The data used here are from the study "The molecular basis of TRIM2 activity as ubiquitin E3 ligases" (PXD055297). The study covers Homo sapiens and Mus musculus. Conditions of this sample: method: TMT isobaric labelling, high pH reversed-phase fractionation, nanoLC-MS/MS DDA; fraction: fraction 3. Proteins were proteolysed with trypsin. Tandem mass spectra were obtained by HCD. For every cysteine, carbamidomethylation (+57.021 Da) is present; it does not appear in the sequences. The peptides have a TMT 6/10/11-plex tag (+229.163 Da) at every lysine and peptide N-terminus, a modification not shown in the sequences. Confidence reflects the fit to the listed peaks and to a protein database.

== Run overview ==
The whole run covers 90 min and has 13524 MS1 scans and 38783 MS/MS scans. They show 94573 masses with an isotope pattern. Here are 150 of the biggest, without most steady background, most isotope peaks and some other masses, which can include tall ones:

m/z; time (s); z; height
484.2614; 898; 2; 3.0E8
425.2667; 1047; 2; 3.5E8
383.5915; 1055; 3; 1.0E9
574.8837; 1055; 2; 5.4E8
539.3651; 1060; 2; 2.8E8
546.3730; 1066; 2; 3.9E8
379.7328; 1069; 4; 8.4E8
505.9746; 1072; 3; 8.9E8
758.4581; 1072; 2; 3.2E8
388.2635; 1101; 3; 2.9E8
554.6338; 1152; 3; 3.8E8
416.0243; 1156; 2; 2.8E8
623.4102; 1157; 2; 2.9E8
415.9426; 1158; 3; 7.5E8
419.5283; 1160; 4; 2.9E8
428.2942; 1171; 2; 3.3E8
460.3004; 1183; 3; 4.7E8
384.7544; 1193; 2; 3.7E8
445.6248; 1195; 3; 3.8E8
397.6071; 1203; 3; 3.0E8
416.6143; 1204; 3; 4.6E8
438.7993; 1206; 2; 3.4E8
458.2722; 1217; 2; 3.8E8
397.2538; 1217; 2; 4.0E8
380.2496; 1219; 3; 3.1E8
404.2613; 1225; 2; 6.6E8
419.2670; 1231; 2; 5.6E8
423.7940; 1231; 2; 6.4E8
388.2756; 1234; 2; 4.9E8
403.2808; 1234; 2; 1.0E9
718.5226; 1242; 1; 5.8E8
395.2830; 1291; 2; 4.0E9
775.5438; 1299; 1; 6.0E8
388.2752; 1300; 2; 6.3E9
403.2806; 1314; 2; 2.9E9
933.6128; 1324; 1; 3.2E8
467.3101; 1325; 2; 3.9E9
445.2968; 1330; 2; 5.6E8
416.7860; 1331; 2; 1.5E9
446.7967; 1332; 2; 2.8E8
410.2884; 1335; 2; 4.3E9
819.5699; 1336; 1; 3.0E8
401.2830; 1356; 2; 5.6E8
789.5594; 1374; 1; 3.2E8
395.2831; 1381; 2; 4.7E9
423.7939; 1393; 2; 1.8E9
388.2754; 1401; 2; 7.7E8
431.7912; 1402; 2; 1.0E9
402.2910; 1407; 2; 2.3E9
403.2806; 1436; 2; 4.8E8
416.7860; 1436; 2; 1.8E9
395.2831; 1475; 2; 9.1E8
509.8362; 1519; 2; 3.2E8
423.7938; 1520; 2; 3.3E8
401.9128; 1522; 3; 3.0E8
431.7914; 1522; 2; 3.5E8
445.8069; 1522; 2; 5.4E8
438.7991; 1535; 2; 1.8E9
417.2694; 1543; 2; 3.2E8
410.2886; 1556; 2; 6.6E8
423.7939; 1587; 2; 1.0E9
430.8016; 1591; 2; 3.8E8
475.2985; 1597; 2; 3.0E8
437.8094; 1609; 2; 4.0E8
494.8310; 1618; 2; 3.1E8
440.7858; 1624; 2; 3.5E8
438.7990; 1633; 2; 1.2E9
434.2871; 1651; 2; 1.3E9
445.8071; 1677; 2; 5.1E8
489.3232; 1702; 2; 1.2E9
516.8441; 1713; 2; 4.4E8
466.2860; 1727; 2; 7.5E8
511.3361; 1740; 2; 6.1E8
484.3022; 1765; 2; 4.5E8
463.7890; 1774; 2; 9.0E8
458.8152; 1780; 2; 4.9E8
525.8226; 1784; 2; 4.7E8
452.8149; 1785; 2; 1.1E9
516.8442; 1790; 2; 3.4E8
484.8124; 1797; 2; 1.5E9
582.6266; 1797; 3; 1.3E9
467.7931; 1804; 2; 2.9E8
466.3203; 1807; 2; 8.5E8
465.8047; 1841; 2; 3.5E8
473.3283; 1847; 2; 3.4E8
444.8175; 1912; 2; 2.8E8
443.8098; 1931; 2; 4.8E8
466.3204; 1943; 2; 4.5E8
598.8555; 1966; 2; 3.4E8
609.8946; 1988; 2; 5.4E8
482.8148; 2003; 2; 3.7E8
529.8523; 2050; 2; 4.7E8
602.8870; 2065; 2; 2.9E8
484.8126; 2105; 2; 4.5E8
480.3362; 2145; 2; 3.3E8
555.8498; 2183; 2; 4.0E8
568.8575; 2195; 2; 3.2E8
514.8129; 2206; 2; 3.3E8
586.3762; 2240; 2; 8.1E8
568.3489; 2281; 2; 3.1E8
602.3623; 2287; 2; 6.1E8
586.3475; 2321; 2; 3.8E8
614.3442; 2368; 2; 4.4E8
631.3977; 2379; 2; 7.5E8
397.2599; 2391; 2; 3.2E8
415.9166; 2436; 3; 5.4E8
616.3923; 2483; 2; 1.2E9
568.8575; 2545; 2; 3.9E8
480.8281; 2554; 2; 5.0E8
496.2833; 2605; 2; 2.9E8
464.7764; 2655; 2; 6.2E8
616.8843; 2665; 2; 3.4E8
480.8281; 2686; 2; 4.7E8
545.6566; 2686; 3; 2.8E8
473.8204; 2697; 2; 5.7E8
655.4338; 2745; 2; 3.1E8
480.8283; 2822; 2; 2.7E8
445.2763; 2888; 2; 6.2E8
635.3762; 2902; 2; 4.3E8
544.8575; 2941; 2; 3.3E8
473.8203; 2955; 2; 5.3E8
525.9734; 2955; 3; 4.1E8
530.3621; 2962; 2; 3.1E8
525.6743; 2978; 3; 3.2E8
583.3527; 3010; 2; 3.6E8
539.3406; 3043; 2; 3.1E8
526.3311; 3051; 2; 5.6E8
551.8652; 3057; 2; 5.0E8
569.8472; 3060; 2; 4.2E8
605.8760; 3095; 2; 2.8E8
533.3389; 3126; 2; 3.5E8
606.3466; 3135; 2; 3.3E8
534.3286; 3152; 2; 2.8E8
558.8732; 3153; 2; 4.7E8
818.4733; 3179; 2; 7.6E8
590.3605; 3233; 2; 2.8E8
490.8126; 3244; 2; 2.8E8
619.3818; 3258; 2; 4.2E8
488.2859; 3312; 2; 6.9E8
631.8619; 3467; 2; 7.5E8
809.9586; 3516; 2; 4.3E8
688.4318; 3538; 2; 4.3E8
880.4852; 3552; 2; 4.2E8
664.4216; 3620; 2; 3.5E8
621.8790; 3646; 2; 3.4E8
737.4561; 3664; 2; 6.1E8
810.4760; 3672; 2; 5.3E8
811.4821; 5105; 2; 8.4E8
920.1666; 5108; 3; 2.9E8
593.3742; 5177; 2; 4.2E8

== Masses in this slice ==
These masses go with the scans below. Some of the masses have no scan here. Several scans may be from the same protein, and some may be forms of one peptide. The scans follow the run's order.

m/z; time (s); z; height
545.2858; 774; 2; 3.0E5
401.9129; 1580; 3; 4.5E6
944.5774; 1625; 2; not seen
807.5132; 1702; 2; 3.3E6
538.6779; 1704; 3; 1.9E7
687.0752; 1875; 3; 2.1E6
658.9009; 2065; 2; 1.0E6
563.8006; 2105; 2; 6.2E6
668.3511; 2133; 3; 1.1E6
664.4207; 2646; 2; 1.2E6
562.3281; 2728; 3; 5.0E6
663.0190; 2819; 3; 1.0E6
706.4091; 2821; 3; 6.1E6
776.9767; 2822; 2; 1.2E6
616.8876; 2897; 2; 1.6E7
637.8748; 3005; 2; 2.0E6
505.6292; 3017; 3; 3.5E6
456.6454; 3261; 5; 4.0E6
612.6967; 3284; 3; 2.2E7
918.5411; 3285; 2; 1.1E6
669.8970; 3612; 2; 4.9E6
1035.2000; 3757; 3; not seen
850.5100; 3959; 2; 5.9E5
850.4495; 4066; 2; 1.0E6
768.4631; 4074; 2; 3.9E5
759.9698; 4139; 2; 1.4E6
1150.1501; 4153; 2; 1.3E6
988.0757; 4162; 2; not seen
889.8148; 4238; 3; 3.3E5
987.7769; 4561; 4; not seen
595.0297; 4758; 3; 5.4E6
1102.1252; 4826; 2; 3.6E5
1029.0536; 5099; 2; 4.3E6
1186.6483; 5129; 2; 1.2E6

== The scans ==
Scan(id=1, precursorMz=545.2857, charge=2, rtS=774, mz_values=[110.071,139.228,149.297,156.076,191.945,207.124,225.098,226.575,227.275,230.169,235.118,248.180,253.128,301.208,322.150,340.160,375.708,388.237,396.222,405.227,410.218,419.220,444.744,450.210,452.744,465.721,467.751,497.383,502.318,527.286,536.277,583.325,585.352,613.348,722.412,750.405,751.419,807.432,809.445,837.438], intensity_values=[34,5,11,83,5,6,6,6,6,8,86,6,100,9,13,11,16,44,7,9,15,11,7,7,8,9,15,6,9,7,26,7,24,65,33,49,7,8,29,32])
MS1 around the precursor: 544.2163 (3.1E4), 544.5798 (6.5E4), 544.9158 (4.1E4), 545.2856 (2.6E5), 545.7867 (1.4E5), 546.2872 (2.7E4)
Ranking: {"ASPQHSPH": "99%"}
Peak assignments: 110.07 imm H, 156.08 y1, 225.10 internal-HS, 230.17 whole tag, 235.12 y2-H2O, 253.13 y2, 301.21 b1, 322.15 y3-H2O, 340.16 y3, 375.71 b5(2+), 388.24 b2, 410.22 b6-H2O(2+), 419.22 b6(2+), 450.21 internal-SPQH, 467.75 b7(2+), 536.28 precursor-H2O(2+), 585.35 a4, 613.35 b4, 722.41 a5, 750.41 b5, 809.45 a6, 837.44 b6

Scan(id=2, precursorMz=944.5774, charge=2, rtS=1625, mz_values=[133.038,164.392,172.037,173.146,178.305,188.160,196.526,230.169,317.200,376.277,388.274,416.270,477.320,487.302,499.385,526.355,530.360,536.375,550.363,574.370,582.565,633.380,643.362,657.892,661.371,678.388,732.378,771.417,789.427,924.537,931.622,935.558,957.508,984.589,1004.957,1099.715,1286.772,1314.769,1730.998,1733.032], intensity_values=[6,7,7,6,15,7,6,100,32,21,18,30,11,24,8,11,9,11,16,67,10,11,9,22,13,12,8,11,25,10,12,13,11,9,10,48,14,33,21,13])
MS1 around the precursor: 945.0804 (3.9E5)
Ranking: {"SVASSQPAKPTK": "99%"}
Peak assignments: 230.17 whole tag, 317.20 b1, 376.28 y1, 388.27 a2, 416.27 b2, 477.32 y2, 487.30 b3, 526.36 internal-PAK, 550.36 y6(2+), 574.37 y3, 643.36 b5-H2O, 657.89 b9(2+), 661.37 b5, 771.42 b6-H2O, 789.43 b6, 931.62 y4, 935.56 precursor-H2O(2+), 957.51 b8, 1099.72 y6, 1286.77 a9, 1314.77 b9

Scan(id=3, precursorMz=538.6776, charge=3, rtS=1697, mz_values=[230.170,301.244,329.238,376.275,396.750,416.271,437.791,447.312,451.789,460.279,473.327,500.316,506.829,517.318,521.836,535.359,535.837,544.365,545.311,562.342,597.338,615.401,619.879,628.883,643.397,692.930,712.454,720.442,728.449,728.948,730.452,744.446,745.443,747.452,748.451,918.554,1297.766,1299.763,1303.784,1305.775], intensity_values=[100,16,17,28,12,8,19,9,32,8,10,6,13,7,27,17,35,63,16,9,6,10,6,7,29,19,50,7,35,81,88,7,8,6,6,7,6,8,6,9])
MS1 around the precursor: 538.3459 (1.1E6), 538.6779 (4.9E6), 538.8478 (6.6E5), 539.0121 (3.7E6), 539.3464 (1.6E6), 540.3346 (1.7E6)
Ranking: {"VSEKPAPAK": "99%"}
Peak assignments: 230.17 whole tag, 301.24 a1, 329.24 b1, 376.28 y1, 416.27 b2, 447.31 y2, 451.79 b4(2+), 500.32 b5(2+), 517.32 a3, 535.36 y6(2+), 535.84 b6(2+), 544.37 y3, 545.31 b3, 615.40 y4, 619.88 b8(2+), 643.40 y8(2+), 712.45 y5

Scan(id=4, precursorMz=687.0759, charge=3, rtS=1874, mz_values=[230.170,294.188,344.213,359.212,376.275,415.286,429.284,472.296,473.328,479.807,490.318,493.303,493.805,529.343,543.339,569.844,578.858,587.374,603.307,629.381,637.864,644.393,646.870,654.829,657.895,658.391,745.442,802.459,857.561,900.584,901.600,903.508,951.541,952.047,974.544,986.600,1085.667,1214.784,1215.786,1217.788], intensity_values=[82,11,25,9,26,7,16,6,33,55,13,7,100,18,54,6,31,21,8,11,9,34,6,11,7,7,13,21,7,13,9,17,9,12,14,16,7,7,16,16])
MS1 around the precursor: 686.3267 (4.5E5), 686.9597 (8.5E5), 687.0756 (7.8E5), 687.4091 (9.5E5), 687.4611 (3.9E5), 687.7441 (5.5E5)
Ranking: {"KVGNEVATGTGPNK": "99%"}
Peak assignments: 230.17 whole tag, 294.19 y3(2+), 376.28 y1, 429.28 b4(2+), 490.32 y2, 493.81 b5(2+), 543.34 b6(2+), 578.86 b7(2+), 587.37 y3, 629.38 b8(2+), 644.39 y4, 657.90 b9(2+), 658.39 b9(2+) 13C, 745.44 y5, 802.46 y6, 857.56 b4, 903.51 y7, 974.54 y8, 986.60 b5, 1085.67 b6

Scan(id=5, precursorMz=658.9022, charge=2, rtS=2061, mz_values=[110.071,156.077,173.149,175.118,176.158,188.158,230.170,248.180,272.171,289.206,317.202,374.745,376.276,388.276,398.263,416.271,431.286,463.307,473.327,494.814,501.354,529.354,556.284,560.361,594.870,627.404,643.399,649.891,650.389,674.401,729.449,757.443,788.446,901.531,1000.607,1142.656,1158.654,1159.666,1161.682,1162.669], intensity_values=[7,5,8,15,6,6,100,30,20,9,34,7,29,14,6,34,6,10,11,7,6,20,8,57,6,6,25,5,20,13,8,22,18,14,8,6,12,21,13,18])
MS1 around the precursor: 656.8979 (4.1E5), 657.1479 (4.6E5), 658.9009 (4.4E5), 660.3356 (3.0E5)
Ranking: {"SVLNNPSK": "99%"}
Peak assignments: 230.17 whole tag, 289.21 a1, 317.20 b1, 376.28 y1, 388.28 a2, 398.26 b2-H2O, 416.27 b2, 463.31 y2, 501.35 a3, 529.35 b3, 560.36 y3, 643.40 b4, 649.89 precursor-H2O(2+), 650.39 precursor-NH3(2+), 674.40 y4, 729.45 a5, 757.44 b5, 788.45 y5, 901.53 y6, 1000.61 y7

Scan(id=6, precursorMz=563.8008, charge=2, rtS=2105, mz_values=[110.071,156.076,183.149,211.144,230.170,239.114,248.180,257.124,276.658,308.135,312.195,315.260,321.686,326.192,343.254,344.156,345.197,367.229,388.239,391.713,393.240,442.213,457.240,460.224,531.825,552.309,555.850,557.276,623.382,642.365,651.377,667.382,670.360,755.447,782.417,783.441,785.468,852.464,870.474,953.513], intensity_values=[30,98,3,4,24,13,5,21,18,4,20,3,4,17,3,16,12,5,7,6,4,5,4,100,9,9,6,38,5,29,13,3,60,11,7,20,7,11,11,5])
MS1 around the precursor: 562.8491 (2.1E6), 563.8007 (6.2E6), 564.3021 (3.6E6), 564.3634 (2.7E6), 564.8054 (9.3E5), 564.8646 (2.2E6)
Ranking: {"DDPIISTH": "99%"}
Peak assignments: 110.07 imm H, 156.08 y1, 183.15 internal-PI-CO, 211.14 internal-PI, 230.17 whole tag, 239.11 y2-H2O, 257.12 y2, 276.66 y5-H2O(2+), 344.16 y3, 345.20 b1, 442.21 b2-H2O, 457.24 y4, 460.22 b2, 552.31 y5-H2O, 557.28 b3, 642.37 a4, 667.38 y6, 670.36 b4, 755.45 a5, 783.44 b5, 852.46 b6-H2O, 870.47 b6, 953.51 b7-H2O

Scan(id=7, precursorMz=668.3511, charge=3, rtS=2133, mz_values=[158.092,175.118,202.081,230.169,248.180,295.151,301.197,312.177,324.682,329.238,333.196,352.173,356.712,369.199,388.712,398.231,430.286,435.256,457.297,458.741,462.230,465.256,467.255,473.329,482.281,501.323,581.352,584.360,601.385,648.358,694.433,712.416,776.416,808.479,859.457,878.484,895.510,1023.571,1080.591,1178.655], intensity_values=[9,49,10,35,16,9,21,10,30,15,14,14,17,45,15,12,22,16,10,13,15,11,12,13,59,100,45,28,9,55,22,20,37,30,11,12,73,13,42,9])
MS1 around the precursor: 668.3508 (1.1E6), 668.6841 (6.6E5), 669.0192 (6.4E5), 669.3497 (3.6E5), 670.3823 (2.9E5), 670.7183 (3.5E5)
Ranking: {"VTAM[Oxidation]QM[Oxidation]GQSNLVLGHR": "99%"}
Peak assignments: 158.09 y1-NH3, 175.12 y1, 202.08 internal-SN, 230.17 whole tag, 295.15 y2-NH3, 312.18 y2, 329.24 b1, 352.17 y3-NH3, 369.20 y3, 430.29 b2, 465.26 y4-NH3, 473.33 a3, 482.28 y4, 501.32 b3, 581.35 y5, 584.36 b4-CH4SO, 648.36 b4, 694.43 y6, 712.42 b5-CH4SO, 776.42 b5, 808.48 y7, 859.46 b6-CH4SO, 878.48 y8-NH3, 895.51 y8, 1023.57 y9, 1080.59 y10

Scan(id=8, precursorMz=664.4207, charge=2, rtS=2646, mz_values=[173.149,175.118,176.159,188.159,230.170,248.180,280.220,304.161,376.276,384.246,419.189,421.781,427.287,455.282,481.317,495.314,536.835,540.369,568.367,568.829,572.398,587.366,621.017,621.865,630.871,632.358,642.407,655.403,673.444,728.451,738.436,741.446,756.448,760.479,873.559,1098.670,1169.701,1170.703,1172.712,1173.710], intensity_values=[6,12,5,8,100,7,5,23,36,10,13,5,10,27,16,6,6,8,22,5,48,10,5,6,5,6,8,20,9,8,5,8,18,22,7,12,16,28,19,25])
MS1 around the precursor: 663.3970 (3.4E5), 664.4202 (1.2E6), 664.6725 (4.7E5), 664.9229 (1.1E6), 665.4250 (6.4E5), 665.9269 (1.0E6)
Ranking: {"PGAISTPVK": "99%"}
Peak assignments: 230.17 whole tag, 376.28 y1, 384.25 b2, 427.29 a3, 455.28 b3, 540.37 a4, 568.37 b4, 572.40 y3, 655.40 b5, 673.44 y4, 728.45 a6, 738.44 b6-H2O, 756.45 b6, 760.48 y5, 873.56 y6

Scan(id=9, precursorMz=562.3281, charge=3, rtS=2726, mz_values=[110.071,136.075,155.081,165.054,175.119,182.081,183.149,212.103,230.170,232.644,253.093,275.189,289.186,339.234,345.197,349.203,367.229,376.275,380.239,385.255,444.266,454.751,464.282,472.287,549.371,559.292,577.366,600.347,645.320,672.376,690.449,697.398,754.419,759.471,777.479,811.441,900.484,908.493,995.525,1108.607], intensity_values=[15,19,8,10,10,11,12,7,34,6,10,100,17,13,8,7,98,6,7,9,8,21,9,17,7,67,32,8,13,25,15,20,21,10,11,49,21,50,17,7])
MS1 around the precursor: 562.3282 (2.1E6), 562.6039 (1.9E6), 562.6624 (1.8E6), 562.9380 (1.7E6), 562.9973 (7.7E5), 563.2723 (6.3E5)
Ranking: {"HPLLSPGGPQSPLR": "99%"}
Peak assignments: 110.07 imm H, 155.08 internal-PG, 175.12 y1, 212.10 internal-PGG, 230.17 whole tag, 232.64 b2(2+), 289.19 b3(2+), 339.23 a1, 349.20 y6(2+), 367.23 b1, 380.24 b5-H2O(2+), 385.26 y3, 454.75 y9(2+), 464.28 b2, 472.29 y4, 549.37 a3, 577.37 b3, 600.35 y5, 690.45 b4, 697.40 y6, 754.42 y7, 759.47 b5-H2O, 777.48 b5, 811.44 y8, 908.49 y9, 995.53 y10, 1108.61 y11

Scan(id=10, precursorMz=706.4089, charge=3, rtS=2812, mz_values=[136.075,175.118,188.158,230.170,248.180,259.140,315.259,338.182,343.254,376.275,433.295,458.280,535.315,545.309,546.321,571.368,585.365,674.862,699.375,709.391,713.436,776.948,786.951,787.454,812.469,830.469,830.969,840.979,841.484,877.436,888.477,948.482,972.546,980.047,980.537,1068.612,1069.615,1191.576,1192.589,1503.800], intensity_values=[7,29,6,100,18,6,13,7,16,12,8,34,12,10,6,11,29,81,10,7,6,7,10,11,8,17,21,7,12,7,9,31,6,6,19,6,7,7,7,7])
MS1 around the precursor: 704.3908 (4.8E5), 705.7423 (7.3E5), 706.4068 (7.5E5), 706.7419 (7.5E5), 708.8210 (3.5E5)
Ranking: {"IDSPGLKPASQQVYR": "99%"}
Peak assignments: 136.08 imm Y, 175.12 y1, 230.17 whole tag, 315.26 a1, 338.18 y2, 343.25 b1, 458.28 b2, 545.31 b3, 585.37 b7(2+), 699.38 b5, 776.95 b11(2+), 786.95 y12(2+), 787.45 y12(2+) 13C, 812.47 b6, 830.47 y13(2+), 830.97 y13(2+) 13C, 840.98 b12(2+), 841.48 b12(2+) 13C, 948.48 y8

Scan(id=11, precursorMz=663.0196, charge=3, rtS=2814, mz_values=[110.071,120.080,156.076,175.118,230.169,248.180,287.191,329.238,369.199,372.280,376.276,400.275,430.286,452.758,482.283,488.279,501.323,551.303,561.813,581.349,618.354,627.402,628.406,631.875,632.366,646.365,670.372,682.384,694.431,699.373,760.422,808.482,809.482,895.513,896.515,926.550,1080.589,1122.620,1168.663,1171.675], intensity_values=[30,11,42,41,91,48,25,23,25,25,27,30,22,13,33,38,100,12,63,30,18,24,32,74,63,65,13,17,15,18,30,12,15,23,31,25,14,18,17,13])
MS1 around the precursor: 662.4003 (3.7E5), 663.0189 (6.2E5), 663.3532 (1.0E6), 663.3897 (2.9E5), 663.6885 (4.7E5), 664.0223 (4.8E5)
Against scan 7, this peptide measures about 15.99 Da lighter. Shared peaks include scan 7's y1, y3, y4, y5, y6, y7, y8 and y10. Moved by the same mass: scan 7's b4 to 632.37, b5 to 760.42.
Ranking: {"VTAMQM[Oxidation]GQSNLVLGHR": "99%"}
Peak assignments: 110.07 imm H, 175.12 y1, 230.17 whole tag, 329.24 b1, 369.20 y3, 430.29 b2, 482.28 y4, 501.32 b3, 581.35 y5, 632.37 b4, 694.43 y6, 760.42 b5, 808.48 y7, 895.51 y8, 1080.59 y10

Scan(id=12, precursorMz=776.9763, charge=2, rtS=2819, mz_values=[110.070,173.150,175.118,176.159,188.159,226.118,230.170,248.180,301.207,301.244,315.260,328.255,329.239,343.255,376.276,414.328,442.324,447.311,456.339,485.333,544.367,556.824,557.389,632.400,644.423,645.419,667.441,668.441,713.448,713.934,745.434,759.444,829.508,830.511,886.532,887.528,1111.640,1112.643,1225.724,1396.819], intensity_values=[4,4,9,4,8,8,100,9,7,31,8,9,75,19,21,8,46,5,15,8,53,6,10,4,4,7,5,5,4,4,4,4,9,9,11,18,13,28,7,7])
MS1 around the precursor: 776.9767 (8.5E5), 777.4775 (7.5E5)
Ranking: {"VLPQGPSTPAK": "99%"}
Peak assignments: 226.12 internal-PQ, 230.17 whole tag, 301.24 a1, 329.24 b1, 376.28 y1, 414.33 a2, 442.32 b2, 447.31 y2, 544.37 y3, 645.42 y4, 667.44 b4, 829.51 y6, 830.51 y6 13C, 886.53 y7, 1111.64 y9

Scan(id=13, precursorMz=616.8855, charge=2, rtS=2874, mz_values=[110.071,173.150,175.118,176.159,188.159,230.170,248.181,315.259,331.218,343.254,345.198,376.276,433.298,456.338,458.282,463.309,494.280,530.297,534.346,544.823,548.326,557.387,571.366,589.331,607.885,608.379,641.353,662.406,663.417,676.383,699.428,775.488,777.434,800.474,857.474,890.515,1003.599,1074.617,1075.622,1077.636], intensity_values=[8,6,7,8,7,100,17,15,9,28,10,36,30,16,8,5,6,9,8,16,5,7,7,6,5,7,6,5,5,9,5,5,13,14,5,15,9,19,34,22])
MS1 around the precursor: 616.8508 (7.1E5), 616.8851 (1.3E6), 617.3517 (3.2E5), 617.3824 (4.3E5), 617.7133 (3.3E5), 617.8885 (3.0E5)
Ranking: {"LLTGADGK": "85%", "ILTGADGK": "15%"}
Mass alone cannot separate the I and L versions.
Peak assignments for the leading candidate: 230.17 whole tag, 315.26 a1, 343.25 b1, 376.28 y1, 433.30 y2, 456.34 b2, 548.33 y3, 557.39 b3, 607.89 precursor-H2O(2+), 676.38 y5, 777.43 y6, 800.47 b6, 890.52 y7

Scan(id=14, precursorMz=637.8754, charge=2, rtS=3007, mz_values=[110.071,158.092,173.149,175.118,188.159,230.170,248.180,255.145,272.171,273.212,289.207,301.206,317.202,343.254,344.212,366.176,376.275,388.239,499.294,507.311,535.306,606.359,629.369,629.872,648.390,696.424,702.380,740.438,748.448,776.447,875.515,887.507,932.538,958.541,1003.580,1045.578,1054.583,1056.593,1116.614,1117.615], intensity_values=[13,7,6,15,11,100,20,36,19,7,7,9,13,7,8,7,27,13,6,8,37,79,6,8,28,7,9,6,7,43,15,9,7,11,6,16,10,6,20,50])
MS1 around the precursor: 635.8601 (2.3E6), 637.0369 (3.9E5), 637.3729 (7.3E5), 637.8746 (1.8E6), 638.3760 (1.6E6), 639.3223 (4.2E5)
Ranking: {"SAFLQVQPR": "99%"}
Peak assignments: 158.09 y1-NH3, 175.12 y1, 230.17 whole tag, 255.15 y2-NH3, 272.17 y2, 289.21 a1, 317.20 b1, 388.24 b2, 499.29 y4, 507.31 a3, 535.31 b3, 648.39 b4, 740.44 y6, 748.45 a5, 776.45 b5, 875.52 b6, 887.51 y7, 958.54 y8, 1003.58 b7

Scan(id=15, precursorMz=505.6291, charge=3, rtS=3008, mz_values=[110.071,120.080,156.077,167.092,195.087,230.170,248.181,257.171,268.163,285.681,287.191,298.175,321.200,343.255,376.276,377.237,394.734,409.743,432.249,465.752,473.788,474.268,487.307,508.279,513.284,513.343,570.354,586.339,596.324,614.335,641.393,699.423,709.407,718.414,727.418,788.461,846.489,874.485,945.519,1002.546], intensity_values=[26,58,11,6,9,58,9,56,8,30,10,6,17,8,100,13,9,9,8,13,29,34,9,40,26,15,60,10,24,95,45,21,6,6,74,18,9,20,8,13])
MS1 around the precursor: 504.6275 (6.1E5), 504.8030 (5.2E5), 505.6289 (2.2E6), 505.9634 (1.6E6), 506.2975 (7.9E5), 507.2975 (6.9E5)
Ranking: {"GPETLFAGHK": "99%"}
Peak assignments: 110.07 imm H, 120.08 imm F, 167.09 internal-GH-CO, 195.09 internal-GH, 230.17 whole tag, 257.17 y2(2+), 285.68 y3(2+), 287.19 b1, 321.20 y4(2+), 376.28 y1, 394.73 y5(2+), 513.28 b3, 570.35 y3, 586.34 a4, 596.32 b4-H2O, 614.34 b4, 641.39 y4, 699.42 a5, 709.41 b5-H2O, 727.42 b5, 788.46 y5, 846.49 a6, 874.49 b6, 945.52 b7, 1002.55 b8

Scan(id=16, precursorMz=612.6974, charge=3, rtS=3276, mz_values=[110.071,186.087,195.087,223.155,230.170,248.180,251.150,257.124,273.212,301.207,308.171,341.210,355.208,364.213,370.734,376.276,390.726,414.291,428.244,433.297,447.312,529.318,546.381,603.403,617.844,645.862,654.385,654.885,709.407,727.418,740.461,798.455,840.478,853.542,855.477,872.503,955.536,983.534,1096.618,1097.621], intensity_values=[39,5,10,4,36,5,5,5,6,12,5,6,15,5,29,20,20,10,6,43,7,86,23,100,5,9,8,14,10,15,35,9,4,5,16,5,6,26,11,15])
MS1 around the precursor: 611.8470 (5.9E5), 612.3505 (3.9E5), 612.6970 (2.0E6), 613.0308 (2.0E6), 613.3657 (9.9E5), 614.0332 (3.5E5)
Ranking: {"ALDPTAGQLHGLGK": "99%"}
Peak assignments: 110.07 imm H, 186.09 internal-GQ, 195.09 internal-HG, 223.16 internal-LH-CO, 230.17 whole tag, 251.15 internal-LH, 257.12 internal-AGQ, 273.21 a1, 301.21 b1, 308.17 internal-LHG, 370.73 y5(2+), 376.28 y1, 414.29 b2, 433.30 y2, 529.32 b3, 546.38 y3, 603.40 y4, 654.39 y11(2+), 709.41 b5-H2O, 727.42 b5, 740.46 y5, 798.46 b6, 853.54 y6, 855.48 b7, 955.54 a8, 983.53 b8, 1096.62 b9

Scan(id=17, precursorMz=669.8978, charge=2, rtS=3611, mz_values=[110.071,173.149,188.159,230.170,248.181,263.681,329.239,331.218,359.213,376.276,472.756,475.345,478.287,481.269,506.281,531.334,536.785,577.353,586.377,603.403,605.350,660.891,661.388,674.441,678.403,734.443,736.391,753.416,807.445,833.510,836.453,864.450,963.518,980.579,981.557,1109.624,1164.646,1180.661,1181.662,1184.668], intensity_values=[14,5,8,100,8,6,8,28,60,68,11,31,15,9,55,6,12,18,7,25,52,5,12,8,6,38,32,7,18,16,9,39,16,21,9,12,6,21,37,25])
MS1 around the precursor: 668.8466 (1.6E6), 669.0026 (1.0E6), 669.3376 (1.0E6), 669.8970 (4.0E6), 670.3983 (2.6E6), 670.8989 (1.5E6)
Ranking: {"EFVMQVK": "99%"}
Peak assignments: 230.17 whole tag, 331.22 a1, 359.21 b1, 376.28 y1, 475.35 y2, 478.29 a2, 506.28 b2, 577.35 a3, 586.38 y3-NH3, 603.40 y3, 605.35 b3, 660.89 precursor-H2O(2+), 661.39 precursor-NH3(2+), 734.44 y4, 736.39 b4, 833.51 y5, 836.45 a5, 864.45 b5, 963.52 b6, 980.58 y6
Likely co-fragmented peptide: VTTFEHQYVNAIK [z=3] - 531.33 b3, 674.44 y4, 678.40 b4, 807.45 b5

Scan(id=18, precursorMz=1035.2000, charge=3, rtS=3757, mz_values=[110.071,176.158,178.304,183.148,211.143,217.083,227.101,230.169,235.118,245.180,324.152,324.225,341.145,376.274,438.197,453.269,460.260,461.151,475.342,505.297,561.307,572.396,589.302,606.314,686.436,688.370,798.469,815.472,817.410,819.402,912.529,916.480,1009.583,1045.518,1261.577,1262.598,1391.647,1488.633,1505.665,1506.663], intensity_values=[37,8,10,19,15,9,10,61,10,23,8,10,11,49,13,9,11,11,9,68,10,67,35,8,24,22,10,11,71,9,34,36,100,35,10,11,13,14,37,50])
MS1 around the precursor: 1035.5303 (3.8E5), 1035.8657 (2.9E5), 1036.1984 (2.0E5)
Ranking: {"TEEVEVESEEDPILEHPPENPVK": "99%"}
Peak assignments: 110.07 imm H, 183.15 internal-PI-CO, 211.14 internal-PI, 217.08 internal-ES, 227.10 internal-PE, 230.17 whole tag, 235.12 internal-HP, 324.15 internal-PPE, 324.23 internal-PIL, 341.15 internal-PEN, 376.27 y1, 438.20 internal-PPEN, 453.27 internal-PILE, 460.26 b2, 461.15 internal-SEED, 475.34 y2, 505.30 y7(2+), 561.31 a3, 572.40 y3, 589.30 b3, 686.44 y4, 688.37 b4, 815.47 y5, 817.41 b5, 912.53 y6, 916.48 b6, 1009.58 y7, 1045.52 b7, 1505.67 b11, 1506.66 b11 13C

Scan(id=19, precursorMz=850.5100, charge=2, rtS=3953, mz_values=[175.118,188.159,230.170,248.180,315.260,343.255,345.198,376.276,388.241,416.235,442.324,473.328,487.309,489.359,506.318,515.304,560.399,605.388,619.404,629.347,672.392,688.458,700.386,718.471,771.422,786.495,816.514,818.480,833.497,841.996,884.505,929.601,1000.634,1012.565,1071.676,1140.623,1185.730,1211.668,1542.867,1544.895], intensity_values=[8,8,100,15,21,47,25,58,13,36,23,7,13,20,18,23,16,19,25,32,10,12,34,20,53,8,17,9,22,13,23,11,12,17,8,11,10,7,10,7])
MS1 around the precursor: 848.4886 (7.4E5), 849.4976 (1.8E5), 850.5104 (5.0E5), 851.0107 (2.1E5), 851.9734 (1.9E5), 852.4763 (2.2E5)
Ranking: {"DAVNAAIQQAIK": "99%"}
Peak assignments: 230.17 whole tag, 345.20 b1, 376.28 y1, 388.24 a2, 416.24 b2, 487.31 a3, 489.36 y2, 515.30 b3, 560.40 y3, 629.35 b4, 672.39 a5, 688.46 y4, 700.39 b5, 771.42 b6, 816.51 y5, 842.00 precursor-NH3(2+), 884.51 b7, 929.60 y6, 1000.63 y7, 1012.57 b8, 1071.68 y8, 1140.62 b9, 1211.67 b10

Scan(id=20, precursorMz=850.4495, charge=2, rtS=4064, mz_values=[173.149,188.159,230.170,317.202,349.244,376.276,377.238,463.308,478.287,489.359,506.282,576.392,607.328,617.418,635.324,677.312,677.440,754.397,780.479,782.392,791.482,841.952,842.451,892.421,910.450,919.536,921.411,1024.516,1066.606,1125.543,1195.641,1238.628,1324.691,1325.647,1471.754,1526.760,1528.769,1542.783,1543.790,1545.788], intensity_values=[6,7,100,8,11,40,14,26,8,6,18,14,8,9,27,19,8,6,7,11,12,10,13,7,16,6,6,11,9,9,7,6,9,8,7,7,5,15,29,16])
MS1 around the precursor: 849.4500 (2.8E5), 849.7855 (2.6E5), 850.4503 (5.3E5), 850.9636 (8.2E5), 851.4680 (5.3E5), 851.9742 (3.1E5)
Ranking: {"SMNDGWYGALK": "99%"}
Peak assignments: 230.17 whole tag, 317.20 b1, 376.28 y1, 489.36 y2, 617.42 y4, 677.31 b4, 780.48 y5

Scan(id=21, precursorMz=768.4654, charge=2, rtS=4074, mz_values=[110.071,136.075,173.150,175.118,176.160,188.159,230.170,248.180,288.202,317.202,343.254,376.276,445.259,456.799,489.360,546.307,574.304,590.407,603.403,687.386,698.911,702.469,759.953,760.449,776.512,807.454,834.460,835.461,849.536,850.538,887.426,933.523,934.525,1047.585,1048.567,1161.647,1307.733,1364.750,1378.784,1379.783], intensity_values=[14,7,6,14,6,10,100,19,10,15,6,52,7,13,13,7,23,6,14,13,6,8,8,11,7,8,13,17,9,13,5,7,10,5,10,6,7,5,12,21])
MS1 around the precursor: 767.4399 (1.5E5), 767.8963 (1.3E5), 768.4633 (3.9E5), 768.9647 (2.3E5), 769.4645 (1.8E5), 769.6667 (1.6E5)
Ranking: {"SQEIFVNLK": "99%"}
Peak assignments: 230.17 whole tag, 317.20 b1, 376.28 y1, 445.26 b2, 489.36 y2, 546.31 a3, 574.30 b3, 603.40 y3, 687.39 b4, 702.47 y4, 759.95 precursor-NH3(2+), 760.45 precursor-NH3(2+) 13C, 834.46 b5, 849.54 y5, 933.52 b6

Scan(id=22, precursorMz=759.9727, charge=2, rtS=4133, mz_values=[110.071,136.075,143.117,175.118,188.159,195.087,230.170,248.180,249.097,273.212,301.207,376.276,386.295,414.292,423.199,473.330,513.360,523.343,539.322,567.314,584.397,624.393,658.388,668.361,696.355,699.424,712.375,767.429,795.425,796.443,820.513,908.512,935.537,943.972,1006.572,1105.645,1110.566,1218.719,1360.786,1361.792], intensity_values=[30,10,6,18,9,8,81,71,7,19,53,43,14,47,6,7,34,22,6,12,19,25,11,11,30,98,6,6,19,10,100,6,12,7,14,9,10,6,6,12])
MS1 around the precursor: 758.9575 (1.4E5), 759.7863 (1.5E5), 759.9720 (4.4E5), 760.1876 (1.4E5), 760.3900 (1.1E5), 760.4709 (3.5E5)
Ranking: {"AIVADPVTFK": "90%"}
Peak assignments: 230.17 whole tag, 273.21 a1, 301.21 b1, 376.28 y1, 386.30 a2, 414.29 b2, 513.36 b3, 523.34 y2, 584.40 b4, 624.39 y3, 699.42 b5, 820.51 y5, 935.54 y6, 1006.57 y7, 1105.65 y8, 1218.72 y9

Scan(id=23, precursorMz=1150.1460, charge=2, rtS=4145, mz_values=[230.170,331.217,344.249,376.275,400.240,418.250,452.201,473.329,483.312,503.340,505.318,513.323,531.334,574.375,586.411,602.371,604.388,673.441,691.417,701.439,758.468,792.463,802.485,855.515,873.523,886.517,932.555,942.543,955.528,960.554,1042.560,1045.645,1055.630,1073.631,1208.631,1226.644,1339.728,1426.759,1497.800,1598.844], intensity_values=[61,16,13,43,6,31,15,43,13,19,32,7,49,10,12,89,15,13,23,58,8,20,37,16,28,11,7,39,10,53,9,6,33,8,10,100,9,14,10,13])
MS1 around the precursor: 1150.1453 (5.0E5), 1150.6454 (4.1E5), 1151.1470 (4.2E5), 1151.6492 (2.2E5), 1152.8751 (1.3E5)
Ranking: {"TSLAVTASIPSSYTSVEK": "99%"}
Peak assignments: 230.17 whole tag, 331.22 b1, 376.28 y1, 400.24 b2-H2O, 418.25 b2, 503.34 a3, 505.32 y2, 513.32 b3-H2O, 531.33 b3, 574.38 a4, 602.37 b4, 604.39 y3, 673.44 a5, 691.42 y4, 701.44 b5, 792.46 y5, 802.49 b6, 855.52 b7-H2O, 873.52 b7, 932.56 a8, 942.54 b8-H2O, 955.53 y6, 960.55 b8, 1042.56 y7, 1045.65 a9, 1055.63 b9-H2O, 1073.63 b9, 1208.63 y9-H2O, 1226.64 y9, 1339.73 y10, 1426.76 y11, 1497.80 y12, 1598.84 y13

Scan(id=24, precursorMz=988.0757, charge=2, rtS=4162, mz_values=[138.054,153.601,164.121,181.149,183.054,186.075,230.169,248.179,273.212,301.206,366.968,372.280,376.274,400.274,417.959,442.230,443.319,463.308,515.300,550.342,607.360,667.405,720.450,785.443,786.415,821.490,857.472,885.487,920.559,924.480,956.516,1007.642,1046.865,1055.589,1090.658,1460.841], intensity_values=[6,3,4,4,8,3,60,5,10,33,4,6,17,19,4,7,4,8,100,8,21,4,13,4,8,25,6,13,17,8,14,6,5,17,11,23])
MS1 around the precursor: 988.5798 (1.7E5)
Ranking: {"AVDPSSVAVVTLGSSK": "99%"}
Peak assignments: 230.17 whole tag, 273.21 a1, 301.21 b1, 372.28 a2, 376.27 y1, 400.27 b2, 442.23 internal-PSSVA, 463.31 y2, 515.30 b3, 550.34 y3, 607.36 y4, 720.45 y5, 786.42 b6, 821.49 y6, 885.49 b7, 920.56 y7, 956.52 b8, 1055.59 b9, 1090.66 y9, 1460.84 y13

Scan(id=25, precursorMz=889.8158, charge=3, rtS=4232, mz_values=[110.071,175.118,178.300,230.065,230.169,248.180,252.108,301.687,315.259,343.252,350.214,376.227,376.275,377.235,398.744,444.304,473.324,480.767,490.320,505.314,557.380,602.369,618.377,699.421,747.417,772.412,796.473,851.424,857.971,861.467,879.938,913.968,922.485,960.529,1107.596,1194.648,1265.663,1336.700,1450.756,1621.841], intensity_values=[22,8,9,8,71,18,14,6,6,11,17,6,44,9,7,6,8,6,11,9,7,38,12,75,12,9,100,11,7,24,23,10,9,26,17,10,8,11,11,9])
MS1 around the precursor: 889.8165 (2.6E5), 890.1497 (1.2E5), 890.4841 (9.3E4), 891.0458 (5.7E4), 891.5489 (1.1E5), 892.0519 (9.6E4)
Ranking: {"FIQENVFSAANHNGLPPPEK": "99%"}
Peak assignments: 110.07 imm H, 230.17 whole tag, 252.11 internal-NH, 301.69 y3(2+), 350.21 y4(2+), 376.28 y1, 377.24 b1, 398.74 y5(2+), 490.32 b2, 505.31 y2, 602.37 y3, 618.38 b3, 699.42 y4, 747.42 b4, 772.41 y13-NH3(2+), 796.47 y5, 851.42 b13(2+), 861.47 b5, 879.94 b14(2+), 960.53 b6, 1107.60 b7, 1265.66 b9, 1336.70 b10, 1450.76 b11

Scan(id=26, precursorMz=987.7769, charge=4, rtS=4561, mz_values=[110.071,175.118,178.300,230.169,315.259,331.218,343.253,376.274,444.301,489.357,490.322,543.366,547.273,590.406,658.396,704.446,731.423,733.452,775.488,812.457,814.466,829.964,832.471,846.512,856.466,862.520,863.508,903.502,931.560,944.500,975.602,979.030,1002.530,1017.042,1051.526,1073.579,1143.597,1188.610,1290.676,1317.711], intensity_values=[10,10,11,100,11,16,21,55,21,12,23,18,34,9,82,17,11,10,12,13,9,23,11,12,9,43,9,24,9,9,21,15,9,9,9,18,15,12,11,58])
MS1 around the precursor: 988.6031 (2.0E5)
Ranking: {"LSTEGNLEDLKFPENM[Oxidation]GHGSTIQLSANTLK": "90%"}
Peak assignments: 110.07 imm H, 230.17 whole tag, 315.26 a1, 343.25 b1, 376.27 y1, 489.36 y2, 590.41 y3, 704.45 y4, 731.42 y12(2+), 775.49 y5, 829.96 b11(2+), 862.52 y6, 903.50 b12(2+), 975.60 y7, 1073.58 b8, 1188.61 b9

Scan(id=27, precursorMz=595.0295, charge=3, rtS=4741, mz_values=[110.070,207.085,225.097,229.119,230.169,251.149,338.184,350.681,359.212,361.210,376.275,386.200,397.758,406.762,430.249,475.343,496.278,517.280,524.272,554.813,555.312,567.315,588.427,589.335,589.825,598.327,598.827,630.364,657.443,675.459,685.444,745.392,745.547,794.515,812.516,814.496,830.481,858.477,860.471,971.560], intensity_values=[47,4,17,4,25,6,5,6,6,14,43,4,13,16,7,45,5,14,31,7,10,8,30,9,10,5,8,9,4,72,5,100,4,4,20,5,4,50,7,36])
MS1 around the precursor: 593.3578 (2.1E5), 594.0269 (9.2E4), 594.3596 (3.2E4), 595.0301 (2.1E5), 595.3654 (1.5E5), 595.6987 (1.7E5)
Ranking: {"EASIDILHSIVK": "99%"}
Peak assignments: 110.07 imm H, 207.09 internal-HS-H2O, 225.10 internal-HS, 229.12 internal-ID, 230.17 whole tag, 251.15 internal-LH, 338.18 internal-LHS, 359.21 b1, 376.28 y1, 397.76 y5-H2O(2+), 406.76 y5(2+), 430.25 b2, 475.34 y2, 517.28 b3, 554.81 b8(2+), 588.43 y3, 598.33 b9(2+), 630.36 b4, 657.44 y4-H2O, 675.46 y4, 745.39 b5, 794.52 y5-H2O, 812.52 y5, 830.48 a6, 858.48 b6, 971.56 b7

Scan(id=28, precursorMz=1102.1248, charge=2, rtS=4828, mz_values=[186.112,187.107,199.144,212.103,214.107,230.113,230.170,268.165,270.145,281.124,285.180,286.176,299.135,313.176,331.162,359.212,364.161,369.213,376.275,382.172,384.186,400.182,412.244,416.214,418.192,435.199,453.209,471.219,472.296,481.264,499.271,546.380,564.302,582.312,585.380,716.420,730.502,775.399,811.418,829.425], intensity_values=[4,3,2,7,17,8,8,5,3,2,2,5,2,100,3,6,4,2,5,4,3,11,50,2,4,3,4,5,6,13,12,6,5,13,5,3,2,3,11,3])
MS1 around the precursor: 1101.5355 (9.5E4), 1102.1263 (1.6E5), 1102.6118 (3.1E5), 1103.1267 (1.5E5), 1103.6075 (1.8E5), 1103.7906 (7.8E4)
Ranking: {"ELLMNGTSPTAEAIGLK": "90%"}
Peak assignments: 230.17 whole tag, 359.21 b1, 376.28 y1, 472.30 b2, 546.38 y3, 585.38 b3, 716.42 b4, 730.50 y5

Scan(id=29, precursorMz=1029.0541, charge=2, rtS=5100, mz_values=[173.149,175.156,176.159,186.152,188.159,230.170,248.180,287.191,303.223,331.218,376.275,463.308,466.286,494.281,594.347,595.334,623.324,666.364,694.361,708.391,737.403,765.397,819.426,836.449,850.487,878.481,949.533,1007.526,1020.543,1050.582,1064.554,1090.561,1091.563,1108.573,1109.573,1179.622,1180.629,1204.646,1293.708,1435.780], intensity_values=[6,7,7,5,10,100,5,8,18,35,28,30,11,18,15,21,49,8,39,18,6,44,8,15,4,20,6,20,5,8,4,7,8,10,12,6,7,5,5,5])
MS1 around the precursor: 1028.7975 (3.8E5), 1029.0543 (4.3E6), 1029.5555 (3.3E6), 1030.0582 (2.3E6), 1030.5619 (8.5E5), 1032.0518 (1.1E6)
Ranking: {"TYEAALETIQNMSK": "99%"}
Peak assignments: 230.17 whole tag, 303.22 a1, 331.22 b1, 376.28 y1, 463.31 y2, 466.29 a2, 494.28 b2, 594.35 y3, 595.33 a3, 623.32 b3, 666.36 a4, 694.36 b4, 708.39 y4, 737.40 a5, 765.40 b5, 819.43 y5-NH3, 836.45 y5, 850.49 a6, 878.48 b6, 949.53 y6, 1007.53 b7, 1020.54 precursor-NH3(2+), 1050.58 y7, 1090.56 b8-H2O, 1091.56 b8-H2O 13C, 1108.57 b8, 1109.57 b8 13C, 1179.62 y8, 1180.63 y8 13C

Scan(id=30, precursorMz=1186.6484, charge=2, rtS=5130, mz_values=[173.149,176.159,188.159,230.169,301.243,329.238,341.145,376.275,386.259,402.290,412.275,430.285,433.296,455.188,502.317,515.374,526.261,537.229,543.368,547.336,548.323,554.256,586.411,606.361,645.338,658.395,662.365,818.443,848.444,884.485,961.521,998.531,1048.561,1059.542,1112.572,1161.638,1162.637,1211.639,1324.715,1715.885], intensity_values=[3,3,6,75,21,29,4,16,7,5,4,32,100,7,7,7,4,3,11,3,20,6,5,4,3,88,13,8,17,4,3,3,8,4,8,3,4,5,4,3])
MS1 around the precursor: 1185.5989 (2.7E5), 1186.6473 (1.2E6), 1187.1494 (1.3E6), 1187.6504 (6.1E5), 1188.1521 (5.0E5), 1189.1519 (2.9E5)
Ranking: {"VTIDPENNVISIWNN[Deamidated]GK": "99%"}
Peak assignments: 230.17 whole tag, 301.24 a1, 329.24 b1, 341.15 internal-PEN, 376.28 y1, 402.29 a2, 412.28 b2-H2O, 430.29 b2, 433.30 y2, 455.19 internal-PENN, 515.37 a3, 543.37 b3, 548.32 y3, 554.26 internal-PENNV, 645.34 y4-NH3, 658.40 b4, 662.37 y4, 848.44 y5, 884.49 b6, 961.52 y6, 998.53 b7, 1048.56 y7, 1112.57 b8, 1161.64 y8, 1162.64 y8 13C, 1211.64 b9

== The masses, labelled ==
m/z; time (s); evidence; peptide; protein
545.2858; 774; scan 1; ASPQHSPH; Nup210
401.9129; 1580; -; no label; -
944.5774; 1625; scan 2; SVASSQPAKPTK; Tjp1
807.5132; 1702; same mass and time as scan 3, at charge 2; VSEKPAPAK; Top2a
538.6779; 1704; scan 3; VSEKPAPAK; Top2a
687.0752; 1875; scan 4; KVGNEVATGTGPNK; Stau2
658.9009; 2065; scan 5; SVLNNPSK; Cacnb1 (or a close relative)
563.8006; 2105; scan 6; DDPIISTH; Psmd11
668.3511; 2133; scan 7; VTAM[Oxidation]QM[Oxidation]GQSNLVLGHR; Nup210
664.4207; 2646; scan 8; PGAISTPVK; Tjp1
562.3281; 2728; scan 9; HPLLSPGGPQSPLR; Camsap3
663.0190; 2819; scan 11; VTAMQM[Oxidation]GQSNLVLGHR; Nup210
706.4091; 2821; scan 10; IDSPGLKPASQQVYR; a variant or close relative of Tjp1
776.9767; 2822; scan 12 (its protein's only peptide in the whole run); VLPQGPSTPAK; Cdan1 (rests on one peptide)
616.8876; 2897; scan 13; LLTGADGK; Nuf2
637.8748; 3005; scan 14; SAFLQVQPR; Camsap3
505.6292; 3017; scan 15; GPETLFAGHK; Nrxn2
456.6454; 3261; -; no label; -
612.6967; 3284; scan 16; ALDPTAGQLHGLGK; Nup210
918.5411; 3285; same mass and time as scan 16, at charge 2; ALDPTAGQLHGLGK; Nup210
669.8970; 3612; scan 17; EFVMQVK; Stau2 (or a close relative)
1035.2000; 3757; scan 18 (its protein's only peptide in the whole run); TEEVEVESEEDPILEHPPENPVK; Impact (rests on one peptide)
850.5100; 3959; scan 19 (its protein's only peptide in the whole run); DAVNAAIQQAIK; Znf622 (rests on one peptide)
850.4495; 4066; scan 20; SMNDGWYGALK; Tjp1
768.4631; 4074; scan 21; SQEIFVNLK; Nuf2
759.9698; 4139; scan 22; AIVADPVTFK; Nrxn2
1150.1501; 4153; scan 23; TSLAVTASIPSSYTSVEK; Nup210
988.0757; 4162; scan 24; AVDPSSVAVVTLGSSK; Nup210
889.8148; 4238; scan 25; FIQENVFSAANHNGLPPPEK; Umps
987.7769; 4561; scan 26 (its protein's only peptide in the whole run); LSTEGNLEDLKFPENM[Oxidation]GHGSTIQLSANTLK; Adgrl3 (rests on one peptide)
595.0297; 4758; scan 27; EASIDILHSIVK; Psmd11
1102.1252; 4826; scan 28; ELLMNGTSPTAEAIGLK; Stau2
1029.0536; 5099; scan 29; TYEAALETIQNMSK; Psmd11
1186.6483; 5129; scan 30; VTIDPENNVISIWNN[Deamidated]GK; Top2a

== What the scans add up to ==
- Scans 1, 7, 11, 16, 23 and 24: 5 peptides of Nuclear pore membrane glycoprotein 210 (Nup210, Q9QY81). These scans cover residues 310-325, 645-660, 1259-1272, 1663-1680 and 1847-1854 of its 1886 residues.
- Scans 2, 8, 10 and 20: 4 peptides of Tight junction protein 1 (Tjp1, P39447) or of its close relatives.
- Scans 3 and 30: 2 peptides of DNA topoisomerase 2-alpha (Top2a, Q01320). These scans cover residues 106-122 and 1447-1455 of its 1528 residues.
- Scans 4, 17 and 28: 3 peptides of Double-stranded RNA-binding protein Staufen homolog 2 (Stau2, Q8CJ67). These scans cover residues 339-358 and 467-483 of its 570 residues. 1 of the peptides could also come from a close relative.
- Scans 6, 27 and 29: 3 peptides of 26S proteasome non-ATPase regulatory subunit 11 (Psmd11, Q8BG32). These scans cover residues 21-32, 315-322 and 396-409 of its 422 residues.
- Scans 9 and 14: 2 peptides of Calmodulin-regulated spectrin-associated protein 3 (Camsap3, Q80VC9). These scans cover residues 358-371 and 636-644 of its 1252 residues.
- Scans 13 and 21: 2 peptides of Kinetochore protein Nuf2 (Nuf2, Q99P69). These scans cover residues 22-29 and 419-427 of its 463 residues.
- Scans 15 and 22: 2 peptides of Neurexin-2 (Nrxn2, E9Q7X7). These scans cover residues 808-817 and 914-923 of its 1710 residues.